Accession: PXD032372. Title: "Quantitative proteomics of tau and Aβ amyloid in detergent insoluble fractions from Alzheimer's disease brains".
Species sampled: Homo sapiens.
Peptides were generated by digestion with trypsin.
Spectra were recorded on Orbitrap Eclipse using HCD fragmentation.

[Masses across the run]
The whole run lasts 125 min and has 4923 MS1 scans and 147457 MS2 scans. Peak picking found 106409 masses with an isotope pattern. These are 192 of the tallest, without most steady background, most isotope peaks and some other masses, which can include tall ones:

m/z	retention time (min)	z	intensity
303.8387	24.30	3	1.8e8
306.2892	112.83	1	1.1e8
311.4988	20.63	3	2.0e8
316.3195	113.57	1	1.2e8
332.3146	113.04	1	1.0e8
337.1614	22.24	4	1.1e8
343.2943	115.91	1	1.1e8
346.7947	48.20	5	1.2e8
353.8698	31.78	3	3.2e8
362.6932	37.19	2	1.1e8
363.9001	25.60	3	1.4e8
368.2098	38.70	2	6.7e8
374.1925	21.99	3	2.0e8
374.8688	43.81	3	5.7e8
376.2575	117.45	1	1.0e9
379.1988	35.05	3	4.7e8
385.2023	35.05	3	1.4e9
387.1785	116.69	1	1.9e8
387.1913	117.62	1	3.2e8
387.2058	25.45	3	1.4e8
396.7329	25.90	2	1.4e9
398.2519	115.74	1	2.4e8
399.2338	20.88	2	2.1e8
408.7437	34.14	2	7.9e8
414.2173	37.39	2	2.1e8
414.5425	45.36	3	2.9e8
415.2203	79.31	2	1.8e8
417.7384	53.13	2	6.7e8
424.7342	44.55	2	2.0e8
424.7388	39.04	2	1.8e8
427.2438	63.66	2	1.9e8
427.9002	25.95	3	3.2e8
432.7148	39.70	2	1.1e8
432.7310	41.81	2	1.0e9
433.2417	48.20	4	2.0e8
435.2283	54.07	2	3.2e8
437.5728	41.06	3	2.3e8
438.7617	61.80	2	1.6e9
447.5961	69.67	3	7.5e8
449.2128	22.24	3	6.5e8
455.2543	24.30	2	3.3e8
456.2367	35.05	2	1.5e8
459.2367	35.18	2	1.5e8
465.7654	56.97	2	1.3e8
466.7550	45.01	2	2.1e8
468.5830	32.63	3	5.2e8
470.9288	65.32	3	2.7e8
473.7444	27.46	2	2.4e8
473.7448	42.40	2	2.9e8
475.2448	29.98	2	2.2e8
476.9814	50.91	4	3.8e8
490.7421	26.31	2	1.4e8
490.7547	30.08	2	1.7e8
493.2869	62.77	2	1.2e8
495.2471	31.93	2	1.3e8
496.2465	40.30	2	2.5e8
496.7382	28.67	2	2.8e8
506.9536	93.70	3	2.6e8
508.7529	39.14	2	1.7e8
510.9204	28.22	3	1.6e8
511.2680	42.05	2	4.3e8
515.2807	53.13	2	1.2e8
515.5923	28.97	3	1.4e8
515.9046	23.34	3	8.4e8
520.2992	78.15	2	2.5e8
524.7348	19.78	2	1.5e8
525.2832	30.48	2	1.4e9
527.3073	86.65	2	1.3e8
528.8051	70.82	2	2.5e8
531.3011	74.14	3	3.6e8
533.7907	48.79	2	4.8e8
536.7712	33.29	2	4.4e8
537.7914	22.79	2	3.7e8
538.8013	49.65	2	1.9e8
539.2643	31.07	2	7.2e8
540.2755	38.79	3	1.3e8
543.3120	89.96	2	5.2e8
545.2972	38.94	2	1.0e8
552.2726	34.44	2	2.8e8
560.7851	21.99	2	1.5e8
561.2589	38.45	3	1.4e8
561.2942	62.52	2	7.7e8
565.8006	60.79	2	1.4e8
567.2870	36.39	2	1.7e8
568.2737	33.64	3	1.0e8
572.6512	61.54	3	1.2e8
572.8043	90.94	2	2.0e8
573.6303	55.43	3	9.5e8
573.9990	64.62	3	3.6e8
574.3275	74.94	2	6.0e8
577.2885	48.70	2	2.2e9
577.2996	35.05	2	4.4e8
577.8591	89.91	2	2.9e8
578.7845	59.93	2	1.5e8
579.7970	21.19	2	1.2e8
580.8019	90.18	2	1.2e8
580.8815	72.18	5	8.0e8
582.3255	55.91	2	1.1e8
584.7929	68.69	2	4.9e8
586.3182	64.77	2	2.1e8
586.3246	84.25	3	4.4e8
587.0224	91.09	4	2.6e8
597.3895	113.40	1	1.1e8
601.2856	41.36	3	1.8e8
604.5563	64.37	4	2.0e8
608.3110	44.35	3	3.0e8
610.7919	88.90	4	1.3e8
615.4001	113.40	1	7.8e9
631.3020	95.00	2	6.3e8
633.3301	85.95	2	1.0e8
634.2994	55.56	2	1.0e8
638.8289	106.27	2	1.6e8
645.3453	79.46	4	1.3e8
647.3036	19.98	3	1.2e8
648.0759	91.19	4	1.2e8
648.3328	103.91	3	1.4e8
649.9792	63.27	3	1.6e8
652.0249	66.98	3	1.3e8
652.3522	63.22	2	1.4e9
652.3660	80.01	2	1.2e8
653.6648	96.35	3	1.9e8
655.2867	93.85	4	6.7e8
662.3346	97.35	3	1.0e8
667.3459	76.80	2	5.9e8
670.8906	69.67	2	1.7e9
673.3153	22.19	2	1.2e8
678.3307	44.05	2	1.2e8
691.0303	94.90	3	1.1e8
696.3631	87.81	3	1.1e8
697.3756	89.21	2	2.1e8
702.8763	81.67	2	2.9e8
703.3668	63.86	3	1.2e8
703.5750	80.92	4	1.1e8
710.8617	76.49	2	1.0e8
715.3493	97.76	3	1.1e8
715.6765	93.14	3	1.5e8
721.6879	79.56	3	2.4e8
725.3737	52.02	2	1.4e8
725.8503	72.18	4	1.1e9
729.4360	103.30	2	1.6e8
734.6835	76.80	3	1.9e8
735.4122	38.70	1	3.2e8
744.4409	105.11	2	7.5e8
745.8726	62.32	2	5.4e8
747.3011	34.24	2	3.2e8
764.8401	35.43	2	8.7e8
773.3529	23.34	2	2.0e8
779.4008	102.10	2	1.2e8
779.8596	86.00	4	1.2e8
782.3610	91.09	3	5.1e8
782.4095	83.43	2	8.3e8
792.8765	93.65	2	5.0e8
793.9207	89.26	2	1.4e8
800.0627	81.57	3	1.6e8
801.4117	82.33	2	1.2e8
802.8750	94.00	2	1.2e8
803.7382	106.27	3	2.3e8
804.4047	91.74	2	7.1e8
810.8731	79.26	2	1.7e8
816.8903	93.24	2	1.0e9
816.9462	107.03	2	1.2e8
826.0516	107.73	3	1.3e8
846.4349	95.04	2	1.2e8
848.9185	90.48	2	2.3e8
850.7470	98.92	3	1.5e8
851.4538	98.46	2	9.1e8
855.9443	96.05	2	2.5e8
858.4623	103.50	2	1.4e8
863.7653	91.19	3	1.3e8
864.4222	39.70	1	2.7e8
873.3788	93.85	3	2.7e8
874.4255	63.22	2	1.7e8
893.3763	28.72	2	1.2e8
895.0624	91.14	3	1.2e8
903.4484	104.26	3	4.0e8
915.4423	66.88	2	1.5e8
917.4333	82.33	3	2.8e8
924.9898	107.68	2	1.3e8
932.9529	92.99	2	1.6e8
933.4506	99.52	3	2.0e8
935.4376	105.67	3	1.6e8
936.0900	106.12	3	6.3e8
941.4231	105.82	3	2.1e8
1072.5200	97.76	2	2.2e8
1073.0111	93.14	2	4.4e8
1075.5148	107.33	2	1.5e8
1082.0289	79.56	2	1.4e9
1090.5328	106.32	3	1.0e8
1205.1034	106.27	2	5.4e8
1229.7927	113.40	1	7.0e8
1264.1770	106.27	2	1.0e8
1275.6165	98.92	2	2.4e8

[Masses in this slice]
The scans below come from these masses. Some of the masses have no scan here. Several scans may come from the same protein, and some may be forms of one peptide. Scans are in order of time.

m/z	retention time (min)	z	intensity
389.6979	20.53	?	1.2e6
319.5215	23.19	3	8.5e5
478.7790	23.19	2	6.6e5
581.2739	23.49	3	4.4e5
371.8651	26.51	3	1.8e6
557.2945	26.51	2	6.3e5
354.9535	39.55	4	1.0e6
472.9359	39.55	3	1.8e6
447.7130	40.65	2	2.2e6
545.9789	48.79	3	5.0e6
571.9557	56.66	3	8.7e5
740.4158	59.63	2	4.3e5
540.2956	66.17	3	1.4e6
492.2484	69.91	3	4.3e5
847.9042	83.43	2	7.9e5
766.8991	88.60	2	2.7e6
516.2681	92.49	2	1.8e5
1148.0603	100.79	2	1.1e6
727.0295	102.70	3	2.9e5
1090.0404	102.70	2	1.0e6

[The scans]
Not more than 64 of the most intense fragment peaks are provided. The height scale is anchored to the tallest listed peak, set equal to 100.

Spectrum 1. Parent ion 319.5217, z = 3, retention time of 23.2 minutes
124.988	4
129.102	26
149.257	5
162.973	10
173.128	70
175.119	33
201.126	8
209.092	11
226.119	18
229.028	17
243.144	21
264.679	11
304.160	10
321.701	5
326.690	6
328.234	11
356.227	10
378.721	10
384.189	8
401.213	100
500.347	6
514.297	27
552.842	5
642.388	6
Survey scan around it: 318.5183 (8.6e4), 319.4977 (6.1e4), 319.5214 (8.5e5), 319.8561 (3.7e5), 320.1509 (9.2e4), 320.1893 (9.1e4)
Top candidate: SLNKIPER (99%)
Peaks accounted for:
175.12: y1
304.16: y2
401.21: y3
514.30: y4
642.39: y5
321.70: y5²⁺
378.72: y6²⁺
201.13: b2
384.19: y3-NH3
173.13: a2
243.14: internal-NK
356.23: internal-LNK

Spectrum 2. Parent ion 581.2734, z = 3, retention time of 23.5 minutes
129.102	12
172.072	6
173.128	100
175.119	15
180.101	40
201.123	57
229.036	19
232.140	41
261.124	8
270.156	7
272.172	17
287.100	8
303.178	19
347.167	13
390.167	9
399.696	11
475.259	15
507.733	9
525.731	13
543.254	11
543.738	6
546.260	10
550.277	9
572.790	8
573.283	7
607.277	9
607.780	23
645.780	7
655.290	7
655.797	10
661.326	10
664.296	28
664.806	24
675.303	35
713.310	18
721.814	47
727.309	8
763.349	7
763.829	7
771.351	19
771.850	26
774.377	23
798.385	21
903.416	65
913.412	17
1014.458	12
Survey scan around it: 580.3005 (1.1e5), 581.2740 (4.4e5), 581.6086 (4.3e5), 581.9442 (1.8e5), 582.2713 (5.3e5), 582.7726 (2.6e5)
Top candidate: SLVDNGAATDHADKN(deam)GR (99%)
Peaks accounted for:
175.12: y1
232.14: y2
347.17: y3
475.26: y4
661.33: y6
798.39: y7
399.70: y7²⁺
913.41: y8
1014.46: y9
507.73: y9²⁺
543.25: y10²⁺
607.28: y12²⁺
664.30: y13²⁺
721.81: y14²⁺
771.35: y15²⁺
201.12: b2
173.13: a2
172.07: internal-NG
287.10: internal-DNG
771.85: y15²⁺ iso1

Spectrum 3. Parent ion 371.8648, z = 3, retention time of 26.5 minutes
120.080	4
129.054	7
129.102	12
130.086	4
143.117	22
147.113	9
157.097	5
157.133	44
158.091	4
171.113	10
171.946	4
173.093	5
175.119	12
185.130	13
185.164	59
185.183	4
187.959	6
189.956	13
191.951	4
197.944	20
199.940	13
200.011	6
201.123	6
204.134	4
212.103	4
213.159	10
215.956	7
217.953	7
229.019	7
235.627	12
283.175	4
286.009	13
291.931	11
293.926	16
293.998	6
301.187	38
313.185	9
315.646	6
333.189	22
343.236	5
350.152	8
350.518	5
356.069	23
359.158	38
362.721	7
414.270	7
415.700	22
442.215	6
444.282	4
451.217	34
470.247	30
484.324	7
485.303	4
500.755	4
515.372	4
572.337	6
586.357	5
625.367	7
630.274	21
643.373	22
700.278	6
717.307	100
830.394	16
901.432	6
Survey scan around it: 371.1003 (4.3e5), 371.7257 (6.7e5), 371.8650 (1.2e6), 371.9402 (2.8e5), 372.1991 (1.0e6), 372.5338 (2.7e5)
Top candidate: LVALSC(cam)HGTR (99%)
Peaks accounted for:
175.12: y1
333.19: y3
470.25: y4
235.63: y4²⁺
630.27: y5
315.65: y5²⁺
717.31: y6
359.16: y6²⁺
830.39: y7
415.70: y7²⁺
901.43: y8
451.22: y8²⁺
500.76: y9²⁺
213.16: b2
158.09: y1-NH3
700.28: y6-NH3
350.15: y6-H2O²⁺
442.22: y8-H2O²⁺
185.16: a2
143.12: internal-VA-CO
157.13: internal-AL-CO
171.11: internal-VA
185.13: internal-AL
201.12: internal-LS

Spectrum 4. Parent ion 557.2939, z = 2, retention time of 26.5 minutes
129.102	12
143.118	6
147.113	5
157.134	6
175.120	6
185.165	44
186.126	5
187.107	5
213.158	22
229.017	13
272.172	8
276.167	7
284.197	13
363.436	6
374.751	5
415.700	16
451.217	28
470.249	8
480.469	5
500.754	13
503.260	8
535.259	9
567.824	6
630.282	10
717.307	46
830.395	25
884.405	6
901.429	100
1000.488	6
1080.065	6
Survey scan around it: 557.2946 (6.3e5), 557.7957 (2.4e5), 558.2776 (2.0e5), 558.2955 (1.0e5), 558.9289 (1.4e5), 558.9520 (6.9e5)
Same neutral mass as scan 3, in a different charge state and at about the same time. The peaks in common include that scan's y4, y5, y6, y7, y7²⁺, y8, y8²⁺ and y9²⁺.
Top candidate: LVALSC(cam)HGTR (99%)
Peaks accounted for:
175.12: y1
276.17: y2
470.25: y4
630.28: y5
717.31: y6
830.40: y7
415.70: y7²⁺
901.43: y8
451.22: y8²⁺
1000.49: y9
500.75: y9²⁺
213.16: b2
284.20: b3
884.41: y8-NH3
185.17: a2

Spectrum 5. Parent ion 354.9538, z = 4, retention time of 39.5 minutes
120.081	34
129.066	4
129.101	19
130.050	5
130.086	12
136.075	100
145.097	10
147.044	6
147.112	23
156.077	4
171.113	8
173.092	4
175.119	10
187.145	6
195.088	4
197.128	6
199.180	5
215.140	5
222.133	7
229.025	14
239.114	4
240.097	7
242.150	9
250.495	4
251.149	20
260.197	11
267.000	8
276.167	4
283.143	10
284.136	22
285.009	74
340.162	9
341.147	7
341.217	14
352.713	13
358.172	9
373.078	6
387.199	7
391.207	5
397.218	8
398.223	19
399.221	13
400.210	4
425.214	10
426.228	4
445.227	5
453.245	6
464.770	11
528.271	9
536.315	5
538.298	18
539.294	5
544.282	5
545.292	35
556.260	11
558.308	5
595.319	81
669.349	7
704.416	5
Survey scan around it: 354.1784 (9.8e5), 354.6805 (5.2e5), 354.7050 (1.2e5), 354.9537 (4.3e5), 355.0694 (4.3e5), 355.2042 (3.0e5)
Top candidate: QQTIELGHHILK (90%)
Peaks accounted for:
147.11: y1
260.20: y2
187.15: y3²⁺
704.42: y6
352.71: y6²⁺
358.17: b3
129.10: y1-H2O
130.09: y1-NH3
464.77: y8-H2O²⁺
239.11: b2-H2O
240.10: b2-NH3
340.16: b3-H2O
341.15: b3-NH3
453.25: b4-H2O
445.23: b8-H2O²⁺

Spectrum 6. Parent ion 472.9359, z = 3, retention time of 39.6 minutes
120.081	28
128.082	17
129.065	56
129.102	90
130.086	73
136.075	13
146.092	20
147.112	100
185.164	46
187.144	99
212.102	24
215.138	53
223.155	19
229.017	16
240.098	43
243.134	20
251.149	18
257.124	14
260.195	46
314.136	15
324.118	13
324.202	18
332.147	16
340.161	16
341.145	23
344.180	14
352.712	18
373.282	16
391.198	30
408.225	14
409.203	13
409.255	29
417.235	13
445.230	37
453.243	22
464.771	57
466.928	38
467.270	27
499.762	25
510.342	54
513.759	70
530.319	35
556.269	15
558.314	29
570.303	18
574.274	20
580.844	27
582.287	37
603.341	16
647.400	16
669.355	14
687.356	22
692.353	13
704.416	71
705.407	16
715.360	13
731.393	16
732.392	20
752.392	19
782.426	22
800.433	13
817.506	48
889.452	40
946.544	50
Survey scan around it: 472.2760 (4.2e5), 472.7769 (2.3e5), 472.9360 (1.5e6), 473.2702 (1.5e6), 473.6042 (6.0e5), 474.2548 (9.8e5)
Same neutral mass as scan 5, at another charge and at about the same time. Shared peaks include scan 5's y1, y2, y3²⁺, y6 and y6²⁺.
Top candidate: QQTIELGHHILK (99%)
Peaks accounted for:
147.11: y1
260.20: y2
373.28: y3
187.14: y3²⁺
510.34: y4
647.40: y5
324.20: y5²⁺
704.42: y6
352.71: y6²⁺
817.51: y7
409.26: y7²⁺
946.54: y8
530.32: y9²⁺
580.84: y10²⁺
257.12: b2
129.10: y1-H2O
130.09: y1-NH3
464.77: y8-H2O²⁺
240.10: b2-NH3
340.16: b3-H2O
341.15: b3-NH3
453.24: b4-H2O
582.29: b5-H2O
752.39: b7-H2O
889.45: b8-H2O
445.23: b8-H2O²⁺
513.76: b9-H2O²⁺
570.30: b10-H2O²⁺
466.93: prec-H2O³⁺
467.27: prec-NH3³⁺
215.14: internal-TI
223.16: internal-HI-CO
243.13: internal-IE
251.15: internal-HI
332.15: internal-GHH
344.18: internal-TIE

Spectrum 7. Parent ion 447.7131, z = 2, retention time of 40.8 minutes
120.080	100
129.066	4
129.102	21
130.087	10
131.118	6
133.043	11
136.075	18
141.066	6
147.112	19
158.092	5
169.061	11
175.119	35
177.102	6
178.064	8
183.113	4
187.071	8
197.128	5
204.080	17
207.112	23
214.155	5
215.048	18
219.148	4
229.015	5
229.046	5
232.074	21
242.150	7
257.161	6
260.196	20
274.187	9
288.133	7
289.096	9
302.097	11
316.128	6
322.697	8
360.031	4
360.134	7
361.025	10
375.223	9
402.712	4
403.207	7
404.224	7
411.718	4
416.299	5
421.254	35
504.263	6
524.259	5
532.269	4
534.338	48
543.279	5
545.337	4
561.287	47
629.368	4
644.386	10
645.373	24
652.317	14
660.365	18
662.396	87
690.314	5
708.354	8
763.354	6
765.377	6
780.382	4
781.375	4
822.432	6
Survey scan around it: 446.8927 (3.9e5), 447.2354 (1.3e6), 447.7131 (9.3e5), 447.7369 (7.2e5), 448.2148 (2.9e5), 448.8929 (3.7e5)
Top candidate: EGFGEDLK (99%)
Peaks accounted for:
147.11: y1
260.20: y2
375.22: y3
504.26: y4
561.29: y5
708.35: y6
765.38: y7
187.07: b2
129.10: y1-H2O
130.09: y1-NH3
543.28: y5-H2O
169.06: b2-H2O
316.13: b3-H2O
302.10: internal-GED
120.08: imm(F)
Likely also present: AC(cam)QIFVR (2+, m/z 447.24): y1 175.12, b2 232.07, y2 274.19, b3 360.13, y3 421.25, y4 534.34, y5 662.40, y6 822.43

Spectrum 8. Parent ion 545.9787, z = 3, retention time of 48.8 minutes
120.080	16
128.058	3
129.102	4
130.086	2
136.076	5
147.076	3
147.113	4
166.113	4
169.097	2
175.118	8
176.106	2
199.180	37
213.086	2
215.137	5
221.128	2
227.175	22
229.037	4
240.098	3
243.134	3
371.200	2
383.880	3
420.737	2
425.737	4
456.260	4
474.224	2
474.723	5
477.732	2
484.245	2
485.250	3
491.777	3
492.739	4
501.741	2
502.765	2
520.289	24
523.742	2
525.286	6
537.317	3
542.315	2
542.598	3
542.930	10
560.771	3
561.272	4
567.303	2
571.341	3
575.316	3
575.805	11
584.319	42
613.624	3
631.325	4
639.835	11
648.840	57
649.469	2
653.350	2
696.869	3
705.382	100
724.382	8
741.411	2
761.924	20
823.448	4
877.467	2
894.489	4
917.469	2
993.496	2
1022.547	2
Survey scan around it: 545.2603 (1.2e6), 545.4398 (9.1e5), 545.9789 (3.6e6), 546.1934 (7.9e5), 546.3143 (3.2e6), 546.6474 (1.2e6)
Top candidate: LLLEQGAAVAQPNRR (99%)
Peaks accounted for:
175.12: y1
166.11: y2²⁺
542.32: y4
741.41: y6
420.74: y7²⁺
456.26: y8²⁺
491.78: y9²⁺
520.29: y10²⁺
584.32: y11²⁺
648.84: y12²⁺
705.38: y13²⁺
761.92: y14²⁺
227.18: b2
525.29: y4-NH3
653.35: y5-NH3
724.38: y6-NH3
823.45: y7-NH3
894.49: y8-NH3
1022.55: y10-NH3
575.81: y11-NH3²⁺
639.84: y12-H2O²⁺
696.87: y13-NH3²⁺
199.18: a2
215.14: internal-LE-CO
243.13: internal-LE

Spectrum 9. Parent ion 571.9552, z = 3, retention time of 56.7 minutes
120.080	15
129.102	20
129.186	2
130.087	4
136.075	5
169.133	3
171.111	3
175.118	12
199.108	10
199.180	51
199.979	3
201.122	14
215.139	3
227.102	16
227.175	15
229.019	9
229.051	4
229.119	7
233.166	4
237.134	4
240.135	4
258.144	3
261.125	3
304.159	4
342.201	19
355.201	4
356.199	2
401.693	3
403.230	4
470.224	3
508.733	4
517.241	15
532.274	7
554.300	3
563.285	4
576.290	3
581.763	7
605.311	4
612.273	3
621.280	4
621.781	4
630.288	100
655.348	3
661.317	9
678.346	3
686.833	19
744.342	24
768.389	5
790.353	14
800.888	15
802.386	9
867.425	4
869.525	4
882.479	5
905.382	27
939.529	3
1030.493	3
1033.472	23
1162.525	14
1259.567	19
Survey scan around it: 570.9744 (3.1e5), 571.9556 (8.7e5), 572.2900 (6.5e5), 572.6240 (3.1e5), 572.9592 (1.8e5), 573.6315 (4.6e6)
Top candidate: LLDLPEKDEEEVER (99%)
Peaks accounted for:
175.12: y1
304.16: y2
403.23: y3
532.27: y4
661.32: y5
790.35: y6
905.38: y7
1033.47: y8
517.24: y8²⁺
1162.53: y9
581.76: y9²⁺
1259.57: y10
630.29: y10²⁺
686.83: y11²⁺
744.34: y12²⁺
800.89: y13²⁺
227.18: b2
342.20: b3
508.73: y8-NH3²⁺
621.28: y10-H2O²⁺
621.78: y10-NH3²⁺
199.18: a2
199.11: internal-PE-CO
201.12: internal-LD-CO
227.10: internal-PE
229.12: internal-LD
240.14: internal-EK-H2O
258.14: internal-EK
470.22: internal-PEKD

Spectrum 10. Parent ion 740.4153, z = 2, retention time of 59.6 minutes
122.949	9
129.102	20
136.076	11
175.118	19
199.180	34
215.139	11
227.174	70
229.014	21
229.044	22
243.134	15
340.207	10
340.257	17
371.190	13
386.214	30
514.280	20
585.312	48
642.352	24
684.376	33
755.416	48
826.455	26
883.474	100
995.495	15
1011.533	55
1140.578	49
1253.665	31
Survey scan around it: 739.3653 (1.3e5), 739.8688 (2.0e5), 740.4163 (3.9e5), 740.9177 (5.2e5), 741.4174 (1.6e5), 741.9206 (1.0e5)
Against scan 8, this peptide measures about 156.10 Da lighter. The peaks in common include scan 8's b2 and y1. Moved by the same mass: that scan's y4 to 386.21 (y3 here), y6 to 585.31 (y5 here).
Top candidate: LLLEQGAAVAQPNR (99%)
Peaks accounted for:
175.12: y1
386.21: y3
514.28: y4
585.31: y5
684.38: y6
755.42: y7
826.46: y8
883.47: y9
1011.53: y10
1140.58: y11
1253.67: y12
227.17: b2
340.26: b3
199.18: a2
215.14: internal-LE-CO
243.13: internal-LE
371.19: internal-LEQ

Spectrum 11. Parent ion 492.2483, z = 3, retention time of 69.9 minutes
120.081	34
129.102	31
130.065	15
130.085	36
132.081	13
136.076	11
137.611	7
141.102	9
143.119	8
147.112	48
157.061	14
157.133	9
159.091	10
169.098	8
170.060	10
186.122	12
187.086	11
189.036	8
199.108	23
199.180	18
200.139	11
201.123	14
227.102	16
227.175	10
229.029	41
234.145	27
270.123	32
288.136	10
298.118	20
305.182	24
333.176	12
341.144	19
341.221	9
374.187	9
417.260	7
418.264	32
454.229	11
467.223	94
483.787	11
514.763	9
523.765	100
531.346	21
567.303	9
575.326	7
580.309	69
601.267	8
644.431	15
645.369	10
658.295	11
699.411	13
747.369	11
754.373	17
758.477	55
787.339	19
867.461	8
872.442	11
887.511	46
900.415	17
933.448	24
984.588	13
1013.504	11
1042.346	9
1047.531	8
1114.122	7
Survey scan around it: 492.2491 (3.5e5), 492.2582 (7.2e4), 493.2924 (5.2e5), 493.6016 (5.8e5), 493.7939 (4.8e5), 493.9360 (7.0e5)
Top candidate: EWLIWREEGEK (99%)
Peaks accounted for:
147.11: y1
333.18: y3
747.37: y6
374.19: y6²⁺
933.45: y7
467.22: y7²⁺
523.77: y8²⁺
580.31: y9²⁺
1013.50: b7
129.10: y1-H2O
130.09: y1-NH3
514.76: y8-H2O²⁺
298.12: b2-H2O
867.46: b6-NH3
288.14: a2
601.27: internal-WREE
159.09: imm(W)

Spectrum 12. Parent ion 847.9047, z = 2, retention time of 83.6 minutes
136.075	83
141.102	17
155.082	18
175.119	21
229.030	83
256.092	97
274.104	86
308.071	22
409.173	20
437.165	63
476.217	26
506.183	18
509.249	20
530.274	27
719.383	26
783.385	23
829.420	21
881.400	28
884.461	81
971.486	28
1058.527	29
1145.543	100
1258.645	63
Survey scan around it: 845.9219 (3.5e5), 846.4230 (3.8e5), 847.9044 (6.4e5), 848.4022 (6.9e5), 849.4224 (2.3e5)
Top candidate: DSAYISSSPLGSHQVF (90%)
Peaks accounted for:
530.27: y4
884.46: y8
971.49: y9
1058.53: y10
1145.54: y11
1258.65: y12
274.10: b3
437.17: b4
256.09: b3-H2O
409.17: a4
136.08: imm(Y)

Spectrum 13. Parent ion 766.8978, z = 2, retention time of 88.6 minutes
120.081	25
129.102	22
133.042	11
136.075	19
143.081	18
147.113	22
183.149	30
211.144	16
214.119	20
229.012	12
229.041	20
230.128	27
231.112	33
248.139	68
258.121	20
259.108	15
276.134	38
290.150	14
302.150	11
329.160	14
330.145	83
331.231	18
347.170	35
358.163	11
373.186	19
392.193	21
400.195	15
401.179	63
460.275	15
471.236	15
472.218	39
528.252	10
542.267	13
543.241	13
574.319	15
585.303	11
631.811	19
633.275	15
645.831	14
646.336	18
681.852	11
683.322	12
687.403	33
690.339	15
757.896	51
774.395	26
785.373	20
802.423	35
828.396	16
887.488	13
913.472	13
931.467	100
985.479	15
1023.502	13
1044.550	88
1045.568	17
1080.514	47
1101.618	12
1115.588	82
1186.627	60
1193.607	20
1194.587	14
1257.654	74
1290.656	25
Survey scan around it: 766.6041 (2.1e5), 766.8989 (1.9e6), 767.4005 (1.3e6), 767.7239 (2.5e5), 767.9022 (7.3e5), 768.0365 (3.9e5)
Top candidate: QFAAALEDLNEAIK (99%)
Peaks accounted for:
147.11: y1
331.23: y3
460.28: y4
574.32: y5
687.40: y6
802.42: y7
931.47: y8
1044.55: y9
1115.59: y10
1186.63: y11
1257.65: y12
276.13: b2
347.17: b3
129.10: y1-H2O
913.47: y8-H2O
258.12: b2-H2O
259.11: b2-NH3
329.16: b3-H2O
330.15: b3-NH3
400.20: b4-H2O
401.18: b4-NH3
471.24: b5-H2O
472.22: b5-NH3
585.30: b6-NH3
828.40: b8-H2O
248.14: a2
757.90: prec-H2O²⁺
143.08: internal-AA
214.12: internal-AAA
290.15: internal-FAA
120.08: imm(F)

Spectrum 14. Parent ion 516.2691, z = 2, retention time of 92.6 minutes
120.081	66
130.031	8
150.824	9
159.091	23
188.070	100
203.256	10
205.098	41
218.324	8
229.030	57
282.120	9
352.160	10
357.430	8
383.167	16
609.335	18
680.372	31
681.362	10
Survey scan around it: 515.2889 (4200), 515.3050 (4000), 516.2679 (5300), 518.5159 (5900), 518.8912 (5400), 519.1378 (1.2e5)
Top candidate: SGHTLLAFW (99%)
Peaks accounted for:
205.10: y1
282.12: b3
383.17: b4
609.34: b6
680.37: b7
120.08: imm(F)
159.09: imm(W)

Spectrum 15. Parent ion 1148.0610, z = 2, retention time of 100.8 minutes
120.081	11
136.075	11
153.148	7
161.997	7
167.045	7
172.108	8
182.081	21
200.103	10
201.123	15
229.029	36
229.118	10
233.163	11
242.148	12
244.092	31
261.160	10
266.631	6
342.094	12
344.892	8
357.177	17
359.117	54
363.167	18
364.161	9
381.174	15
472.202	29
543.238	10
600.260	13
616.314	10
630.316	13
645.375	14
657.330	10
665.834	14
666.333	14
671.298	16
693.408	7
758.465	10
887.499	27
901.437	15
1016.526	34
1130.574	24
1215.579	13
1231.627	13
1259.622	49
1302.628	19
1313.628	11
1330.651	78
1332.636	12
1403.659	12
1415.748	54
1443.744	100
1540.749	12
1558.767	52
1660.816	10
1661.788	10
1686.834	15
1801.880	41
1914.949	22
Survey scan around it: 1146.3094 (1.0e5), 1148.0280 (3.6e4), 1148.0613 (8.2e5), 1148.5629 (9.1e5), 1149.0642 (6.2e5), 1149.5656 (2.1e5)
Top candidate: IFLDRLEENEAIDQDLQAY (99%)
Peaks accounted for:
182.08: y1
381.17: y3
261.16: b2
645.38: b5
758.47: b6
887.50: b7
1016.53: b8
1130.57: b9
1259.62: b10
630.32: b10²⁺
1330.65: b11
665.83: b11²⁺
1443.74: b12
1558.77: b13
1686.83: b14
1801.88: b15
901.44: b15²⁺
1914.95: b16
363.17: y3-H2O
1313.63: b11-NH3
657.33: b11-NH3²⁺
1540.75: b13-H2O
233.16: a2
1231.63: a10
1415.75: a12
172.11: internal-QA-CO
200.10: internal-QA
201.12: internal-LD-CO
229.12: internal-LD
242.15: internal-LQ
244.09: internal-EN
357.18: internal-IDQ
359.12: internal-DQD
472.20: internal-IDQD
120.08: imm(F)
136.08: imm(Y)
666.33: b11²⁺ iso1

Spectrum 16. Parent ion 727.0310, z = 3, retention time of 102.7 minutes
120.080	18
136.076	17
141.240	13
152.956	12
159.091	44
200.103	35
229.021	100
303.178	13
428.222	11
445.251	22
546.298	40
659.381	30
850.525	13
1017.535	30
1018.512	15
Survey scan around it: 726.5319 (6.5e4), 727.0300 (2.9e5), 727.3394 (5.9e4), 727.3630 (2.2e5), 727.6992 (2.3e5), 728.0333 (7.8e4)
Top candidate: AQINSFDSLWGETALTAAAGR (90%)
Peaks accounted for:
303.18: y3
445.25: y5
546.30: y6
659.38: y7
1017.54: y11
200.10: b2
428.22: y5-NH3
120.08: imm(F)
159.09: imm(W)

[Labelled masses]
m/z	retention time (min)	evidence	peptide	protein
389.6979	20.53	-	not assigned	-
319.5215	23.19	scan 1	SLNKIPER	TANC2
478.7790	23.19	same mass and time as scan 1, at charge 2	SLNKIPER	TANC2
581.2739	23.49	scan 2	SLVDNGAATDHADKN(deam)GR	TANC2
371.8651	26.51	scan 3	LVALSC(cam)HGTR	TANC2
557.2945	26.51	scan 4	LVALSC(cam)HGTR	TANC2
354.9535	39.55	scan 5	QQTIELGHHILK	TANC2
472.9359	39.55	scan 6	QQTIELGHHILK	TANC2
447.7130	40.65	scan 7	EGFGEDLK	TANC2
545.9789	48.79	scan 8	LLLEQGAAVAQPNRR	TANC2
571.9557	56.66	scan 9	LLDLPEKDEEEVER	TANC2
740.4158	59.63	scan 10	LLLEQGAAVAQPNR	TANC2
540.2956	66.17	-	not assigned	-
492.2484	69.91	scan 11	EWLIWREEGEK	TANC2
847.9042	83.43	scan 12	DSAYISSSPLGSHQVF	TANC2
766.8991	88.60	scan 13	QFAAALEDLNEAIK	TANC2
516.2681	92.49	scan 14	SGHTLLAFW	TANC2
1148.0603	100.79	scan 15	IFLDRLEENEAIDQDLQAY	TANC2
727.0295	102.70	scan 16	AQINSFDSLWGETALTAAAGR	TANC2
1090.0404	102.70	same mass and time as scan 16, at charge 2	AQINSFDSLWGETALTAAAGR	TANC2

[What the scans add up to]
- Scans 1, 2, 3, 4, 5, 6, 7, 8, 9, 10, 11, 12, 13, 14, 15 and 16: 14 peptides of Protein TANC2 (TANC2, Q9HCD6). These scans cover residues 238-245, 383-392, 595-613, 769-779, 788-796, 807-818, 1010-1044, 1052-1066, 1151-1167, 1277-1284, 1340-1353 and 1451-1466 of its 1990 residues.